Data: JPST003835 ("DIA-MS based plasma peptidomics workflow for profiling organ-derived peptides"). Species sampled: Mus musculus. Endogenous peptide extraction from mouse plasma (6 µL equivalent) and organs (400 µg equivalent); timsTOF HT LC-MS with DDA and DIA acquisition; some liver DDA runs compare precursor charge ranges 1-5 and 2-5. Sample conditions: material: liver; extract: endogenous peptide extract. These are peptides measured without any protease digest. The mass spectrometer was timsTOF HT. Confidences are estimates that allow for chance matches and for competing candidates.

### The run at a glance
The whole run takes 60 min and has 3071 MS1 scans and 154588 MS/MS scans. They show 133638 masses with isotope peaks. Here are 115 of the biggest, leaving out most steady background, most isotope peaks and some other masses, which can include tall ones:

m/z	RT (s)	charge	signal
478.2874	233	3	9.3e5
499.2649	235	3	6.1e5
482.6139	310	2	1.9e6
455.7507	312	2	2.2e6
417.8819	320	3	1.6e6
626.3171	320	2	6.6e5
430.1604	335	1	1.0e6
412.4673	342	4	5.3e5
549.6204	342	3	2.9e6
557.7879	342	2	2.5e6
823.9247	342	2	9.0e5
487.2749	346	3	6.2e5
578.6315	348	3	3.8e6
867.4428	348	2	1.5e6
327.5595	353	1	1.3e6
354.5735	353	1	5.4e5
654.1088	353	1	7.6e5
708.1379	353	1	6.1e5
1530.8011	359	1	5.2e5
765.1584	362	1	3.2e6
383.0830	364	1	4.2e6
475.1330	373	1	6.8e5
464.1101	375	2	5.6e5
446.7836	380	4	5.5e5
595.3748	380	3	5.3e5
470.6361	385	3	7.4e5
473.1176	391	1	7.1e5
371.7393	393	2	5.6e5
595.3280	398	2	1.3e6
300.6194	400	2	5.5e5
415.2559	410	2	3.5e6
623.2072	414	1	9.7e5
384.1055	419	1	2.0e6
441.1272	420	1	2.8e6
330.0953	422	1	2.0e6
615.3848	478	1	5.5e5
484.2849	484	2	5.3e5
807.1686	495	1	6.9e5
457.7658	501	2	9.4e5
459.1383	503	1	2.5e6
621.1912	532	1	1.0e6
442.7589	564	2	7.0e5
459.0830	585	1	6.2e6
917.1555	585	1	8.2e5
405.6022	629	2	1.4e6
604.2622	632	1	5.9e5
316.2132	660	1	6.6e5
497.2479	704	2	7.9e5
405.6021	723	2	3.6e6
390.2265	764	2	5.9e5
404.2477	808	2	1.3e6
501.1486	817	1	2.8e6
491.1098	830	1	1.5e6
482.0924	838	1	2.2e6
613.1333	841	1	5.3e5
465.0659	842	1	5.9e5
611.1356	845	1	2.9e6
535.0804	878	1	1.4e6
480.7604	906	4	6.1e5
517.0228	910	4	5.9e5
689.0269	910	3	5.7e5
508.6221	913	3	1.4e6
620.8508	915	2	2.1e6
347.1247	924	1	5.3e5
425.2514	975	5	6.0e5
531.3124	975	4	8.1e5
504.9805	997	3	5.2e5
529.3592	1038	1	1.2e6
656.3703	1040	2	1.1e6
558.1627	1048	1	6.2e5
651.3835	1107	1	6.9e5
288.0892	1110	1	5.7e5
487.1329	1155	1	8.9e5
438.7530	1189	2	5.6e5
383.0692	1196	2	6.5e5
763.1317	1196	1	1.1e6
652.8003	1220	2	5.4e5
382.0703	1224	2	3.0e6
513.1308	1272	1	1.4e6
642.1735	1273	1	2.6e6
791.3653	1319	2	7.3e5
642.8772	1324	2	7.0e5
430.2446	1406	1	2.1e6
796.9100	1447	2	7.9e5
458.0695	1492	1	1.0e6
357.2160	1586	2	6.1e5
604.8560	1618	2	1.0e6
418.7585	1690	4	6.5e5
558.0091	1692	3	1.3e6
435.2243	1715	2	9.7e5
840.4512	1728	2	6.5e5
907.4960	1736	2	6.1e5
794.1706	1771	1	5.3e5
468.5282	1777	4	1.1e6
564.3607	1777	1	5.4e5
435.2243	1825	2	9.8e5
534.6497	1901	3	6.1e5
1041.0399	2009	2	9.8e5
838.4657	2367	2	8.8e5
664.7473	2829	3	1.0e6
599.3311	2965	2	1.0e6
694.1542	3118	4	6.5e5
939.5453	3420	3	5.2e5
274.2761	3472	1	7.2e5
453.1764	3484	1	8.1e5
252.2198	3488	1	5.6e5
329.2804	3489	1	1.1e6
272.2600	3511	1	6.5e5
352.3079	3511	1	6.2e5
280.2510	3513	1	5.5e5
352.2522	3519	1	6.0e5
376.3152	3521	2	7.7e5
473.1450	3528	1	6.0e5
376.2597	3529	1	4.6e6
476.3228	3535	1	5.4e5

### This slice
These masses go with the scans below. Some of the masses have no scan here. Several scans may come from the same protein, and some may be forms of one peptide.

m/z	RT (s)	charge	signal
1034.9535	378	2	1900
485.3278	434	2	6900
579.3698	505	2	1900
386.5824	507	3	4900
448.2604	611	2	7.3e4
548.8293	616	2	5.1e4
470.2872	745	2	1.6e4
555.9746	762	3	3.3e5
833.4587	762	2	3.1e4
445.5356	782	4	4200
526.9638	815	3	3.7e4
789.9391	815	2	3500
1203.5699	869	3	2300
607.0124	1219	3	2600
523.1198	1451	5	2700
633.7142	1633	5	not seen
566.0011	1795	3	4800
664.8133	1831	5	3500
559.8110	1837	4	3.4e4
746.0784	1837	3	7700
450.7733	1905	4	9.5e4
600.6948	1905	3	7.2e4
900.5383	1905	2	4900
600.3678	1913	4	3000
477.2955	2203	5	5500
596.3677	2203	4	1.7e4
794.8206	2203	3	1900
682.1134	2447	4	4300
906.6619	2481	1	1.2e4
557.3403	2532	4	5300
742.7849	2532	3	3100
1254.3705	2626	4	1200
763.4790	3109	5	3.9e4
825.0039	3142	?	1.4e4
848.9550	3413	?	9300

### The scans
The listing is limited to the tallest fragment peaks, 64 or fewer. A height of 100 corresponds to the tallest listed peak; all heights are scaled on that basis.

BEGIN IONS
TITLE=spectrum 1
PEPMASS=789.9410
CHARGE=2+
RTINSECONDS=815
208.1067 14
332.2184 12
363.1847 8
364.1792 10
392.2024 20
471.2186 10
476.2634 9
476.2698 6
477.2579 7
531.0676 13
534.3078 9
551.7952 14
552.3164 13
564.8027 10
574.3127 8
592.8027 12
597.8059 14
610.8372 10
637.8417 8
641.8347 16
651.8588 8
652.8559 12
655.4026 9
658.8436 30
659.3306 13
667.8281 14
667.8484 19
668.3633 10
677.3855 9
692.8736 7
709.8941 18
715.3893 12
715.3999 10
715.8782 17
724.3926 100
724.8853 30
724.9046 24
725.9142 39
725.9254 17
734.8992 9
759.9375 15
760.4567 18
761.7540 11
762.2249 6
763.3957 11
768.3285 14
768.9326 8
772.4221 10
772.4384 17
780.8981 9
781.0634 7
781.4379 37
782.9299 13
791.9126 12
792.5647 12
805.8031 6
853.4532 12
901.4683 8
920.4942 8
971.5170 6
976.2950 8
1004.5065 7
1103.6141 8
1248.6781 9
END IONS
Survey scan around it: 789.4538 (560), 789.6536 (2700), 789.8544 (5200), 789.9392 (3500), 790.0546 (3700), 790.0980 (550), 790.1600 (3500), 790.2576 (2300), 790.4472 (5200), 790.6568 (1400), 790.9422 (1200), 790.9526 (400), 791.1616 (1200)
Peak assignments: 724.39 b14^2, 725.91 y13^2, 781.44 prec-NH3^2, 658.84 b13-H2O^2, 667.85 b13^2, 760.46 b7, 715.88 b14-NH3^2, 208.11 b3-H2O, 552.32 y10^2, 659.33 b13-NH3^2, 715.39 b14-H2O^2, 332.22 y3, 564.80 b11-H2O^2, 534.31 y5, 476.26 b5, 677.39 y12^2, 363.18 b4, 1103.61 y10
Candidates:
1) AGPHIKRGNNTTSLL 0.99
Source protein: Cytochrome b-c1 complex subunit 2, mitochondrial (Uqcrc2, Q9DB77)

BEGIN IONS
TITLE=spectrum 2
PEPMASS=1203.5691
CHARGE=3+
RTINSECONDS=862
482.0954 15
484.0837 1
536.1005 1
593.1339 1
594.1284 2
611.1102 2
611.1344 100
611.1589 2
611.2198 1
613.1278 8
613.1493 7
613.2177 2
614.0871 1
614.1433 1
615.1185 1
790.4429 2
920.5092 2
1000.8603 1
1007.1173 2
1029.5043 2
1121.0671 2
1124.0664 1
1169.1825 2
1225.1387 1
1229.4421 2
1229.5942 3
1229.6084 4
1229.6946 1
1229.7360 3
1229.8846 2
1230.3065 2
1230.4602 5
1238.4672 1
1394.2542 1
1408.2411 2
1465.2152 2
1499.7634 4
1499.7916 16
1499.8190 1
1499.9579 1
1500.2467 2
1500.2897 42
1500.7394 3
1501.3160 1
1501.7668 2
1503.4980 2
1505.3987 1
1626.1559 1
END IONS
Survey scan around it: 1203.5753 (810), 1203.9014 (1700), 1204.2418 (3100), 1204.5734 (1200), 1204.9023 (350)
Peak assignments: none
Candidates: unassigned

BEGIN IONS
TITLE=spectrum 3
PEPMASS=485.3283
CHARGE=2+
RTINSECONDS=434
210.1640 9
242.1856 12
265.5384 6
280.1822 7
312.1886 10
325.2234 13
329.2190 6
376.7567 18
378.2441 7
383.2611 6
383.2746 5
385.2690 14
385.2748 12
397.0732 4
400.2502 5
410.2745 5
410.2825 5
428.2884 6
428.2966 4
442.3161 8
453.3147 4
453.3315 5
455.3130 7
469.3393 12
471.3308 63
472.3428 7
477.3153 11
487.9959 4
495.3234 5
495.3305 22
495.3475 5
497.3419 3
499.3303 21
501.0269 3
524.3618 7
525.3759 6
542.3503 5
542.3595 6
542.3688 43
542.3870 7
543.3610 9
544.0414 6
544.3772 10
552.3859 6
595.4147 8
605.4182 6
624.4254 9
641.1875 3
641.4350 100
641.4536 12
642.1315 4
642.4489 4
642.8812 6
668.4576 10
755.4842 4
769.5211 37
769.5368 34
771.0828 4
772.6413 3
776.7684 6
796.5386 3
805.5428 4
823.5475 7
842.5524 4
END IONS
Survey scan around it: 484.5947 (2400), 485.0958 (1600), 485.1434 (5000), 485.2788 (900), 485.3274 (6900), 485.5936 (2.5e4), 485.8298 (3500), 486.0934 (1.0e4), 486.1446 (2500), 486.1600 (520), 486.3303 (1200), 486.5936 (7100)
Peak assignments: 641.44 y6, 471.33 y4, 542.37 y5, 769.54 y7, 499.33 b5, 376.76 y7-NH3^2, 385.27 y7^2, 325.22 internal PKV, 242.19 internal LK, 312.19 b3-NH3, 823.55 b8, 428.29 b4, 329.22 b3, 410.27 b4-H2O, 805.54 b8-H2O
Candidates:
1) SLKVAPKVK 0.99
Source protein: Cytochrome b-c1 complex subunit 2, mitochondrial (Uqcrc2, Q9DB77)

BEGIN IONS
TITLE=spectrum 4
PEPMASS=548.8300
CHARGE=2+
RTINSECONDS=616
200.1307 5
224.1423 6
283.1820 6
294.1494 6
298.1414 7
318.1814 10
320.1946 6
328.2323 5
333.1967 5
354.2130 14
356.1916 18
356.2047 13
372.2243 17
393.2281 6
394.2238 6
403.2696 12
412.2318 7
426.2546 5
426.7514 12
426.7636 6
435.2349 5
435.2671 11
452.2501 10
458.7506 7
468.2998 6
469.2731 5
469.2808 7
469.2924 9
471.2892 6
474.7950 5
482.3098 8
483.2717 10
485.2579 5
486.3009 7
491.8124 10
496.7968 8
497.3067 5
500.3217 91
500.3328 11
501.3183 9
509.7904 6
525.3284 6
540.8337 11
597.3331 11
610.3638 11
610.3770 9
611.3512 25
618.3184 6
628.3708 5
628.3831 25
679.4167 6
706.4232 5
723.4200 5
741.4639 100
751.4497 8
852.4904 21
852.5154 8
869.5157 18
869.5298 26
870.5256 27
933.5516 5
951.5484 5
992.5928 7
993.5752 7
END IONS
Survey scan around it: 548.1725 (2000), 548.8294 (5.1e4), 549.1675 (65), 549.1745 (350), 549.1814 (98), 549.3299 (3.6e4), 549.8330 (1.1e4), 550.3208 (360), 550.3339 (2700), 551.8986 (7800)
Peak assignments: 741.46 y7, 500.32 y5, 611.35 y6-NH3, 628.38 y6, 852.49 y8-NH3, 356.19 b3, 869.52 y8, 354.21 internal PGKA, 403.27 y4, 426.75 y8-NH3^2, 597.33 b5, 435.27 y8^2, 452.25 b4-NH3, 491.81 y9^2, 469.27 b4
Candidates:
1) NLQLQPGKAK 0.90

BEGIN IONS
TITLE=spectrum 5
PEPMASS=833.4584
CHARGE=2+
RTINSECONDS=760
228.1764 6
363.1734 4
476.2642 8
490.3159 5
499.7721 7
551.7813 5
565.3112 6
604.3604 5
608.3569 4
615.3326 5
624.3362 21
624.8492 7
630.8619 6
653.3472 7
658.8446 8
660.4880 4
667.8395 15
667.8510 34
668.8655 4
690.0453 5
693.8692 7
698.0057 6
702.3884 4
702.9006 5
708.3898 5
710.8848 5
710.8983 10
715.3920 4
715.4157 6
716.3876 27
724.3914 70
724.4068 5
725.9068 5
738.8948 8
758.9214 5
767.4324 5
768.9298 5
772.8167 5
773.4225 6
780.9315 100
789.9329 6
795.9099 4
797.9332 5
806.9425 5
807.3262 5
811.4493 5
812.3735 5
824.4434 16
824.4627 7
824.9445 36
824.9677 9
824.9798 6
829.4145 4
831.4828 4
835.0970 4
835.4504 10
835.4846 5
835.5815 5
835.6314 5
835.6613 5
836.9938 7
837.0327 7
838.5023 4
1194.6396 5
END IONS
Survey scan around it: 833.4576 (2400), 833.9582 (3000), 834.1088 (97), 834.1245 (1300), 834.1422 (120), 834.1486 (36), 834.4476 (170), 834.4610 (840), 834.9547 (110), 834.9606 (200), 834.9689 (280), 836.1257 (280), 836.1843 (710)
Against scan 1, this peptide measures about 87.03 Da heavier. The peaks in common include scan 1's b5, b13^2 and b14^2.
Peak assignments: 780.93 b15^2, 724.39 b14^2, 824.94 prec-NH3^2, 667.85 b13^2, 624.34 b12^2, 824.44 prec-H2O^2, 658.84 b13-H2O^2, 476.26 b5, 797.93 y15^2, 615.33 b12-H2O^2, 604.36 b6, 363.17 b4, 715.39 b14-H2O^2
Candidates:
1) AGPHIKRGNNTTSLLS 0.99
Source protein: Cytochrome b-c1 complex subunit 2, mitochondrial (Uqcrc2, Q9DB77)

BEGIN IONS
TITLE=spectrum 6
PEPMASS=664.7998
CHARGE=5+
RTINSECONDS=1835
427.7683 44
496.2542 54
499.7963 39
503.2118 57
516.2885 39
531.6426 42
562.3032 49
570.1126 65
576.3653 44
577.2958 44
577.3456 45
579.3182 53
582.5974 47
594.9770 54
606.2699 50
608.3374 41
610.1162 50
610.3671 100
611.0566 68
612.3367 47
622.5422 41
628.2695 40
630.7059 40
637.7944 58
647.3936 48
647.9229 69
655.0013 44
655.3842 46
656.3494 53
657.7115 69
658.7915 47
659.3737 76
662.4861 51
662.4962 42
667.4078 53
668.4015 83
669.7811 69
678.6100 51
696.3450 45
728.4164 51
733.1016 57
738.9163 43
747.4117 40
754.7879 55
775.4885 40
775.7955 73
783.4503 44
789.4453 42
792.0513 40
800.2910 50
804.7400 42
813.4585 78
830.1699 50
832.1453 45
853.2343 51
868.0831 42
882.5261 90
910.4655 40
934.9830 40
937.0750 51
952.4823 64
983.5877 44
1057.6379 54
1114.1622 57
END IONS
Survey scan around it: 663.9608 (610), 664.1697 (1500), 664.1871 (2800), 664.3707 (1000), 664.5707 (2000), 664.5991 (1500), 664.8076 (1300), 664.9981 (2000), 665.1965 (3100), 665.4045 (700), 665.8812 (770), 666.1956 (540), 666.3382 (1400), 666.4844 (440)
Peak assignments: none
Candidates: not identified

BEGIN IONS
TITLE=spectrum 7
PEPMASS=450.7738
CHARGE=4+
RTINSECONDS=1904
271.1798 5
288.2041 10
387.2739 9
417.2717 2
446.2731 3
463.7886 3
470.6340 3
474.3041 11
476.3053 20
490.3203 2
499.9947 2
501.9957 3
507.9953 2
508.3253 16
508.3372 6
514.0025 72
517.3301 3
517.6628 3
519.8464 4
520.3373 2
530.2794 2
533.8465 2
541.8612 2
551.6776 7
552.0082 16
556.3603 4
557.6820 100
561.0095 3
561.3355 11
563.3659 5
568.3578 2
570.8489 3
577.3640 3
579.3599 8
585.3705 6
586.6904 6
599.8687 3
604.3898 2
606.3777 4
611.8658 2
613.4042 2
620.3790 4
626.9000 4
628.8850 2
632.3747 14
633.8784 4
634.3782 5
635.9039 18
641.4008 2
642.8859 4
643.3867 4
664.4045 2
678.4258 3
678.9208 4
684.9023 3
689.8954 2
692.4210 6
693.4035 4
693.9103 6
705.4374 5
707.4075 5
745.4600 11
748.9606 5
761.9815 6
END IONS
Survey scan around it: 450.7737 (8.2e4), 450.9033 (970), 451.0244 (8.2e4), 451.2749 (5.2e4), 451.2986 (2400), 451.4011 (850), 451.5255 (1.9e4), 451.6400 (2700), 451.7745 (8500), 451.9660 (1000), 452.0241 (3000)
Peak assignments: 557.68 y14^3, 514.00 y13^3, 476.31 y12^3, 635.90 y11^2, 632.37 y6, 561.34 y5, 745.46 y7, 474.30 y4, 288.20 y2, 387.27 y3, 579.36 y10^2, 761.98 y13-NH3^2, 707.41 b12^2, 705.44 y12-NH3^2, 271.18 y2-NH3, 620.38 b10^2, 626.90 y11-H2O^2, 446.27 prec-H2O^4, 570.85 y10-NH3^2, 530.28 b4, 611.87 b10-NH3^2
Candidates:
1) (+42.01)-SMLRLQKRLASSVLR 0.99
Source protein: Large ribosomal subunit protein eL19 (Rpl19, P84099)

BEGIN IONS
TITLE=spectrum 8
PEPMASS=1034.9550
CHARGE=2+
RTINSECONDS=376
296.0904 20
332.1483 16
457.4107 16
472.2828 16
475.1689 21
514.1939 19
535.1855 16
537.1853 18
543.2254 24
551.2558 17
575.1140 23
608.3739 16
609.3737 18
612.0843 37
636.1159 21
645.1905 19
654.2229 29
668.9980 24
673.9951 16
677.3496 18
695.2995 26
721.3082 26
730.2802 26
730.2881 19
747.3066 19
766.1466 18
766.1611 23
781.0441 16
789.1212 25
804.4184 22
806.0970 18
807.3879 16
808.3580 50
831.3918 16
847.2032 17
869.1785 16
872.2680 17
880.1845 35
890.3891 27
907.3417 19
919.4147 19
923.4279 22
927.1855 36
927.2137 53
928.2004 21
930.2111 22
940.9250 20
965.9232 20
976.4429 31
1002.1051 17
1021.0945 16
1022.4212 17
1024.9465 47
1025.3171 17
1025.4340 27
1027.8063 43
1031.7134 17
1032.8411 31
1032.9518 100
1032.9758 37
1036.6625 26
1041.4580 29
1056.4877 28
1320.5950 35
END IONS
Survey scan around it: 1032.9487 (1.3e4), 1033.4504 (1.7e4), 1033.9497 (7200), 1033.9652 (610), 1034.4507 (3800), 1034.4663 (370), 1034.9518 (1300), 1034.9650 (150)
Peak assignments: none
Candidates: no reliable match

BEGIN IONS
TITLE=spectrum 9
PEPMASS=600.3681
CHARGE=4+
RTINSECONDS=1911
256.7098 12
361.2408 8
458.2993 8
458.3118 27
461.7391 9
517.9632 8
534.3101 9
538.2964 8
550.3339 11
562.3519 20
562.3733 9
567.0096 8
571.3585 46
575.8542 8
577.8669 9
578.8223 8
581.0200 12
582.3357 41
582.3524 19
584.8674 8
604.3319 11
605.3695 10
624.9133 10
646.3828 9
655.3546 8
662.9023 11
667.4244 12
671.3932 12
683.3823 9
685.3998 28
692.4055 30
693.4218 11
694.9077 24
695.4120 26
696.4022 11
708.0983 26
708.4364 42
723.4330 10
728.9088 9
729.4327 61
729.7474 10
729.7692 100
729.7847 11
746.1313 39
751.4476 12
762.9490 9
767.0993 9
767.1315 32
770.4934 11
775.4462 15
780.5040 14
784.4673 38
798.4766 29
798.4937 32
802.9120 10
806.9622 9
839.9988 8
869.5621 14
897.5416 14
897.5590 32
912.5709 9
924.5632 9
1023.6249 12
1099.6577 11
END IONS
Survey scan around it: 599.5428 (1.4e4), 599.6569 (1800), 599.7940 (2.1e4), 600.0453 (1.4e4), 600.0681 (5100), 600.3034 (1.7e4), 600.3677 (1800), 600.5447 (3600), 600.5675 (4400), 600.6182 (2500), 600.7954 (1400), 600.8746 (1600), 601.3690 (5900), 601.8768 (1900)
Peak assignments: 729.77 y20^3 M+1, 729.43 y20^3, 582.34 y10^2, 784.47 b8, 767.13 y21^3, 897.56 b9, 692.41 y6, 458.31 y4, 695.41 b7-H2O, 694.91 y12^2, 775.45 y7-CH4SO, 897.54 b17^2, 780.50 b15^2, 869.56 a9, 751.45 y13^2, 550.33 y10-CH4SO^2, 696.40 y19^3, 1099.66 y10-CH4SO, 605.37 y5, 646.38 y11^2
Candidates:
1) VIVTRSGAILPKPVKM(+15.99)SFGLLR 0.99
Source protein: Essential MCU regulator, mitochondrial (Smdt1, Q9DB10)

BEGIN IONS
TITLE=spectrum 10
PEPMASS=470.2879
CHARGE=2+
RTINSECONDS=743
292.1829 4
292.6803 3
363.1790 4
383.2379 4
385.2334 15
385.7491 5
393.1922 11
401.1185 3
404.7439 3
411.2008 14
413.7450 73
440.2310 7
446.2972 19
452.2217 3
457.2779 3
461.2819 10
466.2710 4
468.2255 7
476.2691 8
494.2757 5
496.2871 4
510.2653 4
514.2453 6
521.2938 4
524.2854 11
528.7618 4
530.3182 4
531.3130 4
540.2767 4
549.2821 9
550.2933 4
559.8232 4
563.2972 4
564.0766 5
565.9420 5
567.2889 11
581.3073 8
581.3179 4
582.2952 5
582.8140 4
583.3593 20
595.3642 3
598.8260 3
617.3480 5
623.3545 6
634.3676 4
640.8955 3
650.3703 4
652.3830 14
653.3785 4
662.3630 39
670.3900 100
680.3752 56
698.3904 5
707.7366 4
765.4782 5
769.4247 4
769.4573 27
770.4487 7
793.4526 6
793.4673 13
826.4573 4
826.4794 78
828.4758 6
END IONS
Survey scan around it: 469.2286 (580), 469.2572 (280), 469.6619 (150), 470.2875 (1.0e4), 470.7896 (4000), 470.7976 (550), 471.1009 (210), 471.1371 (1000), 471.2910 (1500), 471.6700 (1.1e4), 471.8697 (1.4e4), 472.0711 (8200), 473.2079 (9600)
Peak assignments: 670.39 y6, 826.48 y8, 413.75 y8^2, 680.38 b7, 662.36 b7-H2O, 769.46 y7, 583.36 y5, 446.30 y4, 385.23 y7^2, 411.20 internal VSHS, 652.38 y6-H2O, 461.28 prec-H2O^2, 476.27 b5-H2O, 581.31 b6, 793.45 b8, 494.28 b5, 292.18 y5^2, 563.30 b6-H2O, 404.74 y8-H2O^2
Candidates:
1) LGVSHSVLK 0.99
Source protein: Cytochrome b-c1 complex subunit 2, mitochondrial (Uqcrc2, Q9DB77)

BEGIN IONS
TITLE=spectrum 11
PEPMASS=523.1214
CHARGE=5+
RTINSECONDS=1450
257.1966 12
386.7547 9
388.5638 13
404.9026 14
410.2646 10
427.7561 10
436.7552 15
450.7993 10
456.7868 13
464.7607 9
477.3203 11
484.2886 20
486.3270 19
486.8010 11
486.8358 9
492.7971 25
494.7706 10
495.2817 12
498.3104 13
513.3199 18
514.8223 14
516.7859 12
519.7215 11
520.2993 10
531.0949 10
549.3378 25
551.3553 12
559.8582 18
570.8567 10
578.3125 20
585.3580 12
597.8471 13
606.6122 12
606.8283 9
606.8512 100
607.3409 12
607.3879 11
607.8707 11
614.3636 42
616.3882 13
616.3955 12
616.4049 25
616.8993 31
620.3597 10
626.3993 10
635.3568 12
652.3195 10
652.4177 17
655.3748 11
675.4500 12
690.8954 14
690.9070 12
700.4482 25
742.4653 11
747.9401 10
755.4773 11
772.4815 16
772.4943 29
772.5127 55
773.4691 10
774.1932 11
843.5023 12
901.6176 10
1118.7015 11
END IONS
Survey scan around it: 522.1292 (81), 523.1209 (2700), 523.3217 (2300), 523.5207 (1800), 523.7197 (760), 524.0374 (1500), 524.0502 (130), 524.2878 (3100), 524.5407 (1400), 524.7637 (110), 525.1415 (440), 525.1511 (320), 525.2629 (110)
Peak assignments: 606.85 b11^2, 772.51 y7, 614.36 b6, 700.45 y13^2, 549.34 b10^2, 492.80 b9^2, 484.29 b9-NH3^2, 486.33 y9^2, 559.86 y10^2, 513.32 b5, 404.90 b11^3, 690.90 b13^2, 597.85 b11-H2O^2, 257.20 y2-H2O, 675.45 y6, 616.40 y11^2, 655.37 b12^2, 519.72 prec-NH3^5, 742.47 b7, 607.39 y11-H2O^2, 477.32 y9-H2O^2, 755.48 y7-NH3, 1118.70 y10, 450.80 y8^2, 626.40 internal PSKGKK, 386.75 y7^2
Candidates:
1) SVRGLTKELIDPALFAKPSKGKKK 0.99
Source protein: Splicing regulator SDE2 (Sde2, Q8K1J5)

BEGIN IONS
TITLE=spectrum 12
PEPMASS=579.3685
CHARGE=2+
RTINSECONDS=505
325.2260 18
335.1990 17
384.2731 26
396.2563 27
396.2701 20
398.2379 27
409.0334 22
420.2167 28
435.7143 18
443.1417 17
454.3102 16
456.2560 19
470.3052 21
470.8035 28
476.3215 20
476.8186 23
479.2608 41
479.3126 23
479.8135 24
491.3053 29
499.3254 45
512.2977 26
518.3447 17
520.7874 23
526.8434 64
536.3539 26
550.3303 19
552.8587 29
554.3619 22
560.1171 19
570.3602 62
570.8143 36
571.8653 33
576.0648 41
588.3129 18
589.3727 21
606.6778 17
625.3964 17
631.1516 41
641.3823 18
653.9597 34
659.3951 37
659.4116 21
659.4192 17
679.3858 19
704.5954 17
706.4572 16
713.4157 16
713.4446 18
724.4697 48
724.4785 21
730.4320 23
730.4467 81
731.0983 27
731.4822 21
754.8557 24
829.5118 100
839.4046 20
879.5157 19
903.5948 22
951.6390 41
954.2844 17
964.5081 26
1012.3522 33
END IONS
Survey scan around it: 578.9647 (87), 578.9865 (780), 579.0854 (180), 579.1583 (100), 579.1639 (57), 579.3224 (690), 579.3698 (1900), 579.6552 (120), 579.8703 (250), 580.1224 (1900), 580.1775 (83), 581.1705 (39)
Compared with scan 3, the neutral mass is about 188.08 Da heavier. The peaks in common include scan 3's b5. Shifted by that mass, divided by the ion's charge: scan 3's y4 to 659.41 (y6 here), y5 to 730.45 (y7 here), y6 to 829.51 (y8 here), y7^2 to 479.31 (y9^2 here).
Peak assignments: 829.51 y8, 730.45 y7, 526.84 b10^2, 570.36 prec-H2O^2, 724.47 b7, 499.33 b5, 951.64 b9, 470.80 y9-NH3^2, 479.81 y9^2 M+1, 476.82 b9^2 M+1, 479.31 y9^2, 659.41 y6, 470.31 y9-H2O^2, 476.32 b9^2, 325.23 internal PKV, 335.20 y3, 706.46 b7-H2O, 713.42 y7-NH3
Candidates:
1) SLKVAPKVKTS 0.99
Source protein: Cytochrome b-c1 complex subunit 2, mitochondrial (Uqcrc2, Q9DB77)

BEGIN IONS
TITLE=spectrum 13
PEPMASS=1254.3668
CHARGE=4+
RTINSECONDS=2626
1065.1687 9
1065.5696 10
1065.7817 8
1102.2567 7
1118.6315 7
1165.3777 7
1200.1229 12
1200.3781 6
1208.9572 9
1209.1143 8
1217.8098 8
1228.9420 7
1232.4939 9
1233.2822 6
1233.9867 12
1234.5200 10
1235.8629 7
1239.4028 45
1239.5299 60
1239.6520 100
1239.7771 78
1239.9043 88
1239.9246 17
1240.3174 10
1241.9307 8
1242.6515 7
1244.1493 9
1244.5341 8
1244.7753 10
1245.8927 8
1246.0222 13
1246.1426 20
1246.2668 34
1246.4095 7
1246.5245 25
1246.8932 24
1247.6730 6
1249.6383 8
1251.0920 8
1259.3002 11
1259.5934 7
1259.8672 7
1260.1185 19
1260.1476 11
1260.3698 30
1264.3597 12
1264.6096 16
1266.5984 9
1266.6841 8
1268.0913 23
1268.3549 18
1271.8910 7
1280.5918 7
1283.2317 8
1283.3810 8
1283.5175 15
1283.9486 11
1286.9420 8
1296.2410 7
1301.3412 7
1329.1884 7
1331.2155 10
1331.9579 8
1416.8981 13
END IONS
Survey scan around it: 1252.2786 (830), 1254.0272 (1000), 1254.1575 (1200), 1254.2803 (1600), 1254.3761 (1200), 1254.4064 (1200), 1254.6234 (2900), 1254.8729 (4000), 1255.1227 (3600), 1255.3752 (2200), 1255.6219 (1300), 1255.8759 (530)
Peak assignments: none
Candidates: unidentified

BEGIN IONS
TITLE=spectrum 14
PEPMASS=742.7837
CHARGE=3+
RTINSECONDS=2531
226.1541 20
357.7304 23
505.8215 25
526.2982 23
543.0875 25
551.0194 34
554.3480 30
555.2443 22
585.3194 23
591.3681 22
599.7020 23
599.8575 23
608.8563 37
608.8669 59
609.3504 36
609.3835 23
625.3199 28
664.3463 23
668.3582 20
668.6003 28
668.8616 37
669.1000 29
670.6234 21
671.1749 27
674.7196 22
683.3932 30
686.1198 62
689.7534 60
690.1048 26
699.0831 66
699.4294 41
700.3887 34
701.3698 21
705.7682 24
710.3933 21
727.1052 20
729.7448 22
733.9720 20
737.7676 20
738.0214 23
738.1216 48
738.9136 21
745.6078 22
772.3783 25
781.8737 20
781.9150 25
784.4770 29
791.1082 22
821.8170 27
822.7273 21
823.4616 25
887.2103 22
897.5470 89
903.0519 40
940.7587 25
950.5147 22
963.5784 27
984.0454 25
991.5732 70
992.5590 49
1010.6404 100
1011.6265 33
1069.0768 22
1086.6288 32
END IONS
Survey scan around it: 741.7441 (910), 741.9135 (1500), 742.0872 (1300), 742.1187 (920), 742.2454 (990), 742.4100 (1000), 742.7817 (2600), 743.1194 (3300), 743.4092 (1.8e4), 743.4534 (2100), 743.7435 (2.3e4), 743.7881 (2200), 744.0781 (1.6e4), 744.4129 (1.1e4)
Relative to scan 9, this peptide measures about 172.11 Da lighter. Shared peaks include that scan's b8 and b9. Moved by the same mass, divided by the ion's charge: that scan's y12^2 to 608.86 (y11^2 here).
Peak assignments: 1010.64 b10, 897.55 b9, 991.57 y9, 608.86 y11^2, 554.35 b11^2, 784.48 b8, 505.82 b10^2, 599.86 y11-H2O^2, 609.38 b12-H2O^2
Candidates:
1) VIVTRSGAILPKPVKMSFGLL 0.90
Source protein: Essential MCU regulator, mitochondrial (Smdt1, Q9DB10)

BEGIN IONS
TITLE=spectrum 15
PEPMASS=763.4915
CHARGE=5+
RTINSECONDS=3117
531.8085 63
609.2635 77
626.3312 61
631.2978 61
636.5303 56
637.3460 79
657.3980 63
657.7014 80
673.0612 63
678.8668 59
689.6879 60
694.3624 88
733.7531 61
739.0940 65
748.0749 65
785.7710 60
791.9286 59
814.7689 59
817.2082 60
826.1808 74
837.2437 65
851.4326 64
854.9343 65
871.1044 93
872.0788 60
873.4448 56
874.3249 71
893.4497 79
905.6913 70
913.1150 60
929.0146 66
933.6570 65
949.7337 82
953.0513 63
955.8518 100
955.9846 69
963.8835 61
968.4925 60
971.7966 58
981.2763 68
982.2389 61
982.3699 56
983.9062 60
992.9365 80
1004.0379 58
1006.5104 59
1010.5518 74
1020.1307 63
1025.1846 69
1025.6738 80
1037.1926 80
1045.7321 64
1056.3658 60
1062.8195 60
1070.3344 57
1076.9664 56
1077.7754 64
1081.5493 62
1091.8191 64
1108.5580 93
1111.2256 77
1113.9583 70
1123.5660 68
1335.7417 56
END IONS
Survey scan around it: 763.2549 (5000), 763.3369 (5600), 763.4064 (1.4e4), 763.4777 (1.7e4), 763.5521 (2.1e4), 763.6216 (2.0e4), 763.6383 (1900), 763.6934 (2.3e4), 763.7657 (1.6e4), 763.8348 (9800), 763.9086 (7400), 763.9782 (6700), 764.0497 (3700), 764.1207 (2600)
Peak assignments: none
Candidates: no reliable match

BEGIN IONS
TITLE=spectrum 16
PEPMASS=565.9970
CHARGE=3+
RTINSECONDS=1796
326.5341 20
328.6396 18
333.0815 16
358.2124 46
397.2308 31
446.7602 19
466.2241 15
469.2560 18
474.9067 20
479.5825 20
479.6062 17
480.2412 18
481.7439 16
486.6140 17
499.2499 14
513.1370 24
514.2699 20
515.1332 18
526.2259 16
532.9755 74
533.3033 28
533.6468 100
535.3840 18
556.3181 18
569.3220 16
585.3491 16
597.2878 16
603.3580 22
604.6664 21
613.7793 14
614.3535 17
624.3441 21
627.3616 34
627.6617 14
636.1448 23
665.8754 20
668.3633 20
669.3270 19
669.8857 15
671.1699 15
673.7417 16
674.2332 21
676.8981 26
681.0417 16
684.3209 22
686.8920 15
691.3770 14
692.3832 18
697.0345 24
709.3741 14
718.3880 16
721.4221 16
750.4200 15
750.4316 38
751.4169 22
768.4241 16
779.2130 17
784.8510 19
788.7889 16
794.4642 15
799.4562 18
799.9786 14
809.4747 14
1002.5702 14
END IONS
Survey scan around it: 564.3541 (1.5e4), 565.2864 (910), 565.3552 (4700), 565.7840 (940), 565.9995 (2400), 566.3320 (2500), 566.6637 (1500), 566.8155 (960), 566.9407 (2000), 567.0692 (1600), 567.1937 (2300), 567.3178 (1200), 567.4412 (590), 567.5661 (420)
Peak assignments: 532.98 y14^3, 358.21 y3, 750.43 y13^2, 627.36 y11^2, 676.90 y12^2, 446.76 b8^2, 669.89 b12^2, 691.38 y6
Candidates:
1) VPFVGRVHIGYLPNK 0.90
Source protein: GTP cyclohydrolase 1 (Gch1, Q05915)

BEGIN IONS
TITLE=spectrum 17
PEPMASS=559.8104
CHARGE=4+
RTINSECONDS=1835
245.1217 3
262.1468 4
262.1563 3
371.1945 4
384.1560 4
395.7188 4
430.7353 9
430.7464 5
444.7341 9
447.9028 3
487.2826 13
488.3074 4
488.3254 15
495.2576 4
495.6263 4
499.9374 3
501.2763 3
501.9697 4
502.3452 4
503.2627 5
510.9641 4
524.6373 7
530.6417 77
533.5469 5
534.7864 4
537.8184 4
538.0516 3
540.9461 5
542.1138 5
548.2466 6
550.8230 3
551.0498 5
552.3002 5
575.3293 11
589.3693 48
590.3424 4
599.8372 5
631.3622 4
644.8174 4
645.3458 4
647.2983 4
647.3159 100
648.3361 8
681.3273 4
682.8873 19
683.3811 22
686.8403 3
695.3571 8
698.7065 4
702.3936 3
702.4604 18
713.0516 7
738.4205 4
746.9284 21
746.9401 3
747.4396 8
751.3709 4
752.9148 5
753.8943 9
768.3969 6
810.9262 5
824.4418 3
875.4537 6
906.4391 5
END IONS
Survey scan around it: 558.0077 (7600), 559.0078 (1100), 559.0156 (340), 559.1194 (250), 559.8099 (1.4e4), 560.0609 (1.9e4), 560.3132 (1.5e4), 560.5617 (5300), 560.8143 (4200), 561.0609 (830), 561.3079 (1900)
Peak assignments: 647.32 b5, 530.64 y13^3, 589.37 y5, 746.93 y12^2, 682.89 y11^2, 702.46 y6, 488.33 y4, 713.05 y17^3, 548.25 internal FRED, 262.15 y2, 738.42 y12-NH3^2, 824.44 b13^2, 245.12 y2-NH3
Candidates:
1) VFREDPKTREEFLTLIRS 0.90
Source protein: GTP cyclohydrolase 1 (Gch1, Q05915)

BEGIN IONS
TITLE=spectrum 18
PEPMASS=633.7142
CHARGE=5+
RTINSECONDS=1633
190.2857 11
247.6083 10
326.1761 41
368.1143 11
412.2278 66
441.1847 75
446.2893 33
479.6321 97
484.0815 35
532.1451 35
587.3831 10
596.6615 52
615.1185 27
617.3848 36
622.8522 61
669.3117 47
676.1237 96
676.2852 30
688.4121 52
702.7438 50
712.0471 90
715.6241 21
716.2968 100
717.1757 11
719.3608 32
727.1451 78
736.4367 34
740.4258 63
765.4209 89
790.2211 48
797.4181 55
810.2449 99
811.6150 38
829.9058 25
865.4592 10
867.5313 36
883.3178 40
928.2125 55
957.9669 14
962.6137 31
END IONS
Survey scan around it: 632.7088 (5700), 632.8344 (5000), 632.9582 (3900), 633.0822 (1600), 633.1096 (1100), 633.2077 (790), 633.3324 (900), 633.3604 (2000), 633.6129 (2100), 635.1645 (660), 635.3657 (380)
Peak assignments: none
Candidates: unknown

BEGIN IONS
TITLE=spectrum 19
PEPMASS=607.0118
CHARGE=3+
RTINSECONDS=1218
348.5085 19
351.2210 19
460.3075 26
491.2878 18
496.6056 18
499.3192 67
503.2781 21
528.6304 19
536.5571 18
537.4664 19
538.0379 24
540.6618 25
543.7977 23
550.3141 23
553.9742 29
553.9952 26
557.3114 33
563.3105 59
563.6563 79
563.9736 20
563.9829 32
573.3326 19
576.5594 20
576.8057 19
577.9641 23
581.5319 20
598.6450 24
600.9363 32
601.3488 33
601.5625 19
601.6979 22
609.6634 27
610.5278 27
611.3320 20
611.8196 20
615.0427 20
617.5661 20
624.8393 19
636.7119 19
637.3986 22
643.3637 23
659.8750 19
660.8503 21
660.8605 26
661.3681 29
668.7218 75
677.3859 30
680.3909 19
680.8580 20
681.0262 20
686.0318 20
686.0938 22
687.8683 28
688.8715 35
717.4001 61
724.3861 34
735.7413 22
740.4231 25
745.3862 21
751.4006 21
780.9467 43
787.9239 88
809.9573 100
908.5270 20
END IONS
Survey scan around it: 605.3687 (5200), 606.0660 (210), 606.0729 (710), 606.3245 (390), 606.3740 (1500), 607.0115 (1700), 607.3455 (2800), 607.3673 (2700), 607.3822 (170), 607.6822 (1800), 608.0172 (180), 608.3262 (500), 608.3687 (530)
Peak assignments: 809.96 y15^2, 787.92 b15^2, 499.32 b5, 717.40 y13^2, 460.31 y4, 660.85 y12^2
Candidates:
1) SIGKIGGAQNRNYSKLL 0.90
Source protein: Macrophage migration inhibitory factor (Mif, P34884)

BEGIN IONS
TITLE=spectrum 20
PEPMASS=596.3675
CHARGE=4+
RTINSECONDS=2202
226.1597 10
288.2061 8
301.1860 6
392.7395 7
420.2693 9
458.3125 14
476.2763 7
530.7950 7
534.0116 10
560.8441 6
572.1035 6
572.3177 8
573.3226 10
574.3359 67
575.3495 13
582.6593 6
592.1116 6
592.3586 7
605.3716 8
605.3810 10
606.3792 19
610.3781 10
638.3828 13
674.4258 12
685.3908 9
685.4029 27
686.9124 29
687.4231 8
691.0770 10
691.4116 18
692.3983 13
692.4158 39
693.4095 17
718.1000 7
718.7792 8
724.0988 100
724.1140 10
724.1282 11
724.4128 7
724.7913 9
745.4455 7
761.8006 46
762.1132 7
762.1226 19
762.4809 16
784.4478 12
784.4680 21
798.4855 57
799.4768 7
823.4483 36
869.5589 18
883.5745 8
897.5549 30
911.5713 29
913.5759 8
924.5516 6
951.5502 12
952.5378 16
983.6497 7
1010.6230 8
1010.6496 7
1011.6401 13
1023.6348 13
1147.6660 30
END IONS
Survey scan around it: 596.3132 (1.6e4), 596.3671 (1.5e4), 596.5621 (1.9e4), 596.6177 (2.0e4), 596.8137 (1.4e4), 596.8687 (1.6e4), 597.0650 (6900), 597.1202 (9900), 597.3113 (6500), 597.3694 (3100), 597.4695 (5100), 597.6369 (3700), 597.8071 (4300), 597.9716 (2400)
Relative to scan 9, this peptide measures about 16.00 Da lighter. The peaks in common include that scan's b8, b9, y4, y5 and y6. Shifted by that mass, divided by the ion's charge: scan 9's y10^2 to 574.34, y11^2 to 638.38, y12^2 to 686.91, y19^3 to 691.08, y20^3 to 724.10.
Peak assignments: 724.10 y20^3, 574.34 y10^2, 761.80 y21^3, 692.42 y6, 823.45 y7, 897.55 b9, 1147.67 y10, 686.91 y12^2, 784.47 b8, 691.41 y19^3 M+1, 869.56 a9, 458.31 y4, 638.38 y11^2, 951.55 y8, 691.08 y19^3, 605.38 y5, 605.37 y17^3, 288.21 y2, 1010.62 b10, 476.28 y8^2, 392.74 b8^2, 592.36 prec-NH3^4 M+1, 592.11 prec-NH3^4
Candidates:
1) VIVTRSGAILPKPVKMSFGLLR 0.99
Source protein: Essential MCU regulator, mitochondrial (Smdt1, Q9DB10)

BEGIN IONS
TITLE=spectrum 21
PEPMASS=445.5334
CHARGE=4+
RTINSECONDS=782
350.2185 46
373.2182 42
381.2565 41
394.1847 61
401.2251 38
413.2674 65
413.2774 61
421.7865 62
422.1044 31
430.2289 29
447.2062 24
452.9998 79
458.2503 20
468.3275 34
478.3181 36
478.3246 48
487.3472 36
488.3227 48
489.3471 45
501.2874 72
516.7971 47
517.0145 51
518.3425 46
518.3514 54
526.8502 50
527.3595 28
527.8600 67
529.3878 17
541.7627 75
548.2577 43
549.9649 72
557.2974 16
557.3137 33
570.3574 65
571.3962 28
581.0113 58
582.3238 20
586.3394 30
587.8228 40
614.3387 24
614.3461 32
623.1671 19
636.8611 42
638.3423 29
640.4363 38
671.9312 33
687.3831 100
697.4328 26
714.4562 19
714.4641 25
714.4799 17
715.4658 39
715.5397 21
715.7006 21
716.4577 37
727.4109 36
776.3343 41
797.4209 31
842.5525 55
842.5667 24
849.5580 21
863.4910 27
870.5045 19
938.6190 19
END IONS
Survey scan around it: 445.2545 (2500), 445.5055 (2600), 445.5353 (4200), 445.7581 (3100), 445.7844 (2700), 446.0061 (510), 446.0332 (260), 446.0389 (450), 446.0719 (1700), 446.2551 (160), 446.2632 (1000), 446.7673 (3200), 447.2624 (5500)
Peak assignments: 413.27 y7-NH3^2, 421.79 y7^2, 842.55 y7, 526.85 y9^2, 478.32 y8^2, 518.34 y9-NH3^2, 727.41 b8, 557.31 b6, 586.34 a7, 697.43 y6-NH3, 714.46 y6, 614.34 b7, 938.62 y8-NH3
Candidates:
1) ARGGSKGIPLKNIKRLA 0.90
Source protein: N-acylneuraminate cytidylyltransferase (Cmas, Q99KK2)

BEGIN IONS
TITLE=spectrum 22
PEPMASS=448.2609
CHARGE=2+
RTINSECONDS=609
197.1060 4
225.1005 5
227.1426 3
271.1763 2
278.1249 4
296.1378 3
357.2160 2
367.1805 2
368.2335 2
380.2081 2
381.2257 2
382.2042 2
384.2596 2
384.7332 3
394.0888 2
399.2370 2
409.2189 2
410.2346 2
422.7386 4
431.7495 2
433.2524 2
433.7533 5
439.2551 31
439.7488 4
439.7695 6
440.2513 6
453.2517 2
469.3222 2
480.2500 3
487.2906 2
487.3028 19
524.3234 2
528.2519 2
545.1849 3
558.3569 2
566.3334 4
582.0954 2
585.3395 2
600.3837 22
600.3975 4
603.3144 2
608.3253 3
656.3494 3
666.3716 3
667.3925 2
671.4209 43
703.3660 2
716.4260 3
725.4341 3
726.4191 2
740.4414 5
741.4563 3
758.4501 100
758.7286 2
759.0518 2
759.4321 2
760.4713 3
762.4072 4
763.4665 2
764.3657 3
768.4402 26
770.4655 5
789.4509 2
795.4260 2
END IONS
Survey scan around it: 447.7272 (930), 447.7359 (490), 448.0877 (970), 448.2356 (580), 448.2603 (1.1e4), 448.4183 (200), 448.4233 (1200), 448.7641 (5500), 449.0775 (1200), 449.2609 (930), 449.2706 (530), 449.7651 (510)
Peak assignments: 758.45 y7, 671.42 y6, 439.26 prec-H2O^2, 600.38 y5, 487.30 y4, 225.10 b2, 740.44 y7-H2O, 278.12 b3-H2O, 439.75 prec-NH3^2, 197.11 a2, 480.25 b5, 608.33 b6, 296.14 b3, 409.22 b4, 381.23 a4, 271.18 y2-NH3, 399.24 y3-NH3
Candidates:
1) HSALAQLR 0.99
Source protein: 2-amino-3-ketobutyrate coenzyme A ligase, mitochondrial (Gcat, O88986)

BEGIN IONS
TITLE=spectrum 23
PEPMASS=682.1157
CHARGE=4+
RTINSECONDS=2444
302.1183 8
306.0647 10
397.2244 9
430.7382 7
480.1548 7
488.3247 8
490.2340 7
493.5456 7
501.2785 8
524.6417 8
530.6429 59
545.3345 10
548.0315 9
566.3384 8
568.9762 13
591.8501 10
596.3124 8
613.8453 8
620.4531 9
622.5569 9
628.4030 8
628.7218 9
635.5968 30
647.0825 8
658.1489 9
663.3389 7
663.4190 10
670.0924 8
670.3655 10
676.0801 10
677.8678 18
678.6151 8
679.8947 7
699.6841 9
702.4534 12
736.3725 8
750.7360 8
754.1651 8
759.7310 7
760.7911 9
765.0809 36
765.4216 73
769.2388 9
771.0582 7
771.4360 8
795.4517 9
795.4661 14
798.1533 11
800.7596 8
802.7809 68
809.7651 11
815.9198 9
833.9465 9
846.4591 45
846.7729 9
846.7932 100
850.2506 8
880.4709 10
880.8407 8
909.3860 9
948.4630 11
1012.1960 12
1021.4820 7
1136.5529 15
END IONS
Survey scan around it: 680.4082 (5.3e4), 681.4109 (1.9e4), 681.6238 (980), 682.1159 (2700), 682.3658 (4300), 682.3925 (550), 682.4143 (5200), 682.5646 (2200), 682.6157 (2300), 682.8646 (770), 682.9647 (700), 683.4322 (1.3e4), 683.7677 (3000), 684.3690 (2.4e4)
Against scan 17, this peptide measures about 489.22 Da heavier. Shared peaks include that scan's y4, y6 and y13^3. Shifted by that mass: scan 17's b5 to 1136.55 (b10 here).
Peak assignments: 846.79 y21^3 M+1, 765.42 y19^3 M+1, 802.78 y20^3, 530.64 y13^3, 846.46 y21^3, 765.08 y19^3, 677.87 prec-NH3^4, 1136.55 b10, 568.98 y14^3, 702.45 y6, 795.45 y13^2, 736.37 b7, 302.12 b3-H2O, 488.32 y4, 490.23 b5
Candidates:
1) STMLGVFREDPKTREEFLTLIRS 0.90
Source protein: GTP cyclohydrolase 1 (Gch1, Q05915)

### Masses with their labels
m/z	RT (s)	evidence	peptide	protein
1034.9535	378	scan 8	no label	-
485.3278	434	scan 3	SLKVAPKVK	Uqcrc2
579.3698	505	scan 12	SLKVAPKVKTS	Uqcrc2
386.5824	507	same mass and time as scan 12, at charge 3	SLKVAPKVKTS	Uqcrc2
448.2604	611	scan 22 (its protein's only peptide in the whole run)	HSALAQLR	Gcat (rests on one peptide)
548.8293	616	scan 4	NLQLQPGKAK	-
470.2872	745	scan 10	LGVSHSVLK	Uqcrc2
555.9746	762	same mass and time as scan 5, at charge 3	AGPHIKRGNNTTSLLS	Uqcrc2
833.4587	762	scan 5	AGPHIKRGNNTTSLLS	Uqcrc2
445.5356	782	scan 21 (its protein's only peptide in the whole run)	ARGGSKGIPLKNIKRLA	Cmas (rests on one peptide)
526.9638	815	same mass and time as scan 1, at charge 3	AGPHIKRGNNTTSLL	Uqcrc2
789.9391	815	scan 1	AGPHIKRGNNTTSLL	Uqcrc2
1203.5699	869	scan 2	no label	-
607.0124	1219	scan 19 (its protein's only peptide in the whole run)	SIGKIGGAQNRNYSKLL	Mif (rests on one peptide)
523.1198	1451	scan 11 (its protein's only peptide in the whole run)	SVRGLTKELIDPALFAKPSKGKKK	Sde2 (rests on one peptide)
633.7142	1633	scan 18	no label	-
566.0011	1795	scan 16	VPFVGRVHIGYLPNK	Gch1
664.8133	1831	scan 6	no label	-
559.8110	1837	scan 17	VFREDPKTREEFLTLIRS	Gch1
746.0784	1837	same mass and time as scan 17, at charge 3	VFREDPKTREEFLTLIRS	Gch1
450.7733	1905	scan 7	(+42.01)-SMLRLQKRLASSVLR	Rpl19
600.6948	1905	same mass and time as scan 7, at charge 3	(+42.01)-SMLRLQKRLASSVLR	Rpl19
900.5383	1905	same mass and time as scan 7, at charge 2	(+42.01)-SMLRLQKRLASSVLR	Rpl19
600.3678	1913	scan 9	VIVTRSGAILPKPVKM(+15.99)SFGLLR	Smdt1
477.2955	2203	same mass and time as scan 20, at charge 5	VIVTRSGAILPKPVKMSFGLLR	Smdt1
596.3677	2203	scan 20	VIVTRSGAILPKPVKMSFGLLR	Smdt1
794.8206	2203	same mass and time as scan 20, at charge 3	VIVTRSGAILPKPVKMSFGLLR	Smdt1
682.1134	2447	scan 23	STMLGVFREDPKTREEFLTLIRS	Gch1
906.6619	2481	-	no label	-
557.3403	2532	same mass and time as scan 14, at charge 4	VIVTRSGAILPKPVKMSFGLL	Smdt1
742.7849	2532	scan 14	VIVTRSGAILPKPVKMSFGLL	Smdt1
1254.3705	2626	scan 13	no label	-
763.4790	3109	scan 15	no label	-
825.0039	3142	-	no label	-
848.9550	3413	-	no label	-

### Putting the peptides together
- Scans 1, 3, 5, 10 and 12: 5 peptides of Cytochrome b-c1 complex subunit 2, mitochondrial (Uqcrc2, Q9DB77). These scans cover residues 15-25, 223-231 and 295-310 of its 453 residues.
- Scans 9, 14 and 20: 2 peptides of Essential MCU regulator, mitochondrial (Smdt1, Q9DB10). These scans cover residues 48-69 of its 107 residues.
- Scans 16, 17 and 23: 3 peptides of GTP cyclohydrolase 1 (Gch1, Q05915). These scans cover residues 137-151 and 219-241 of its 241 residues.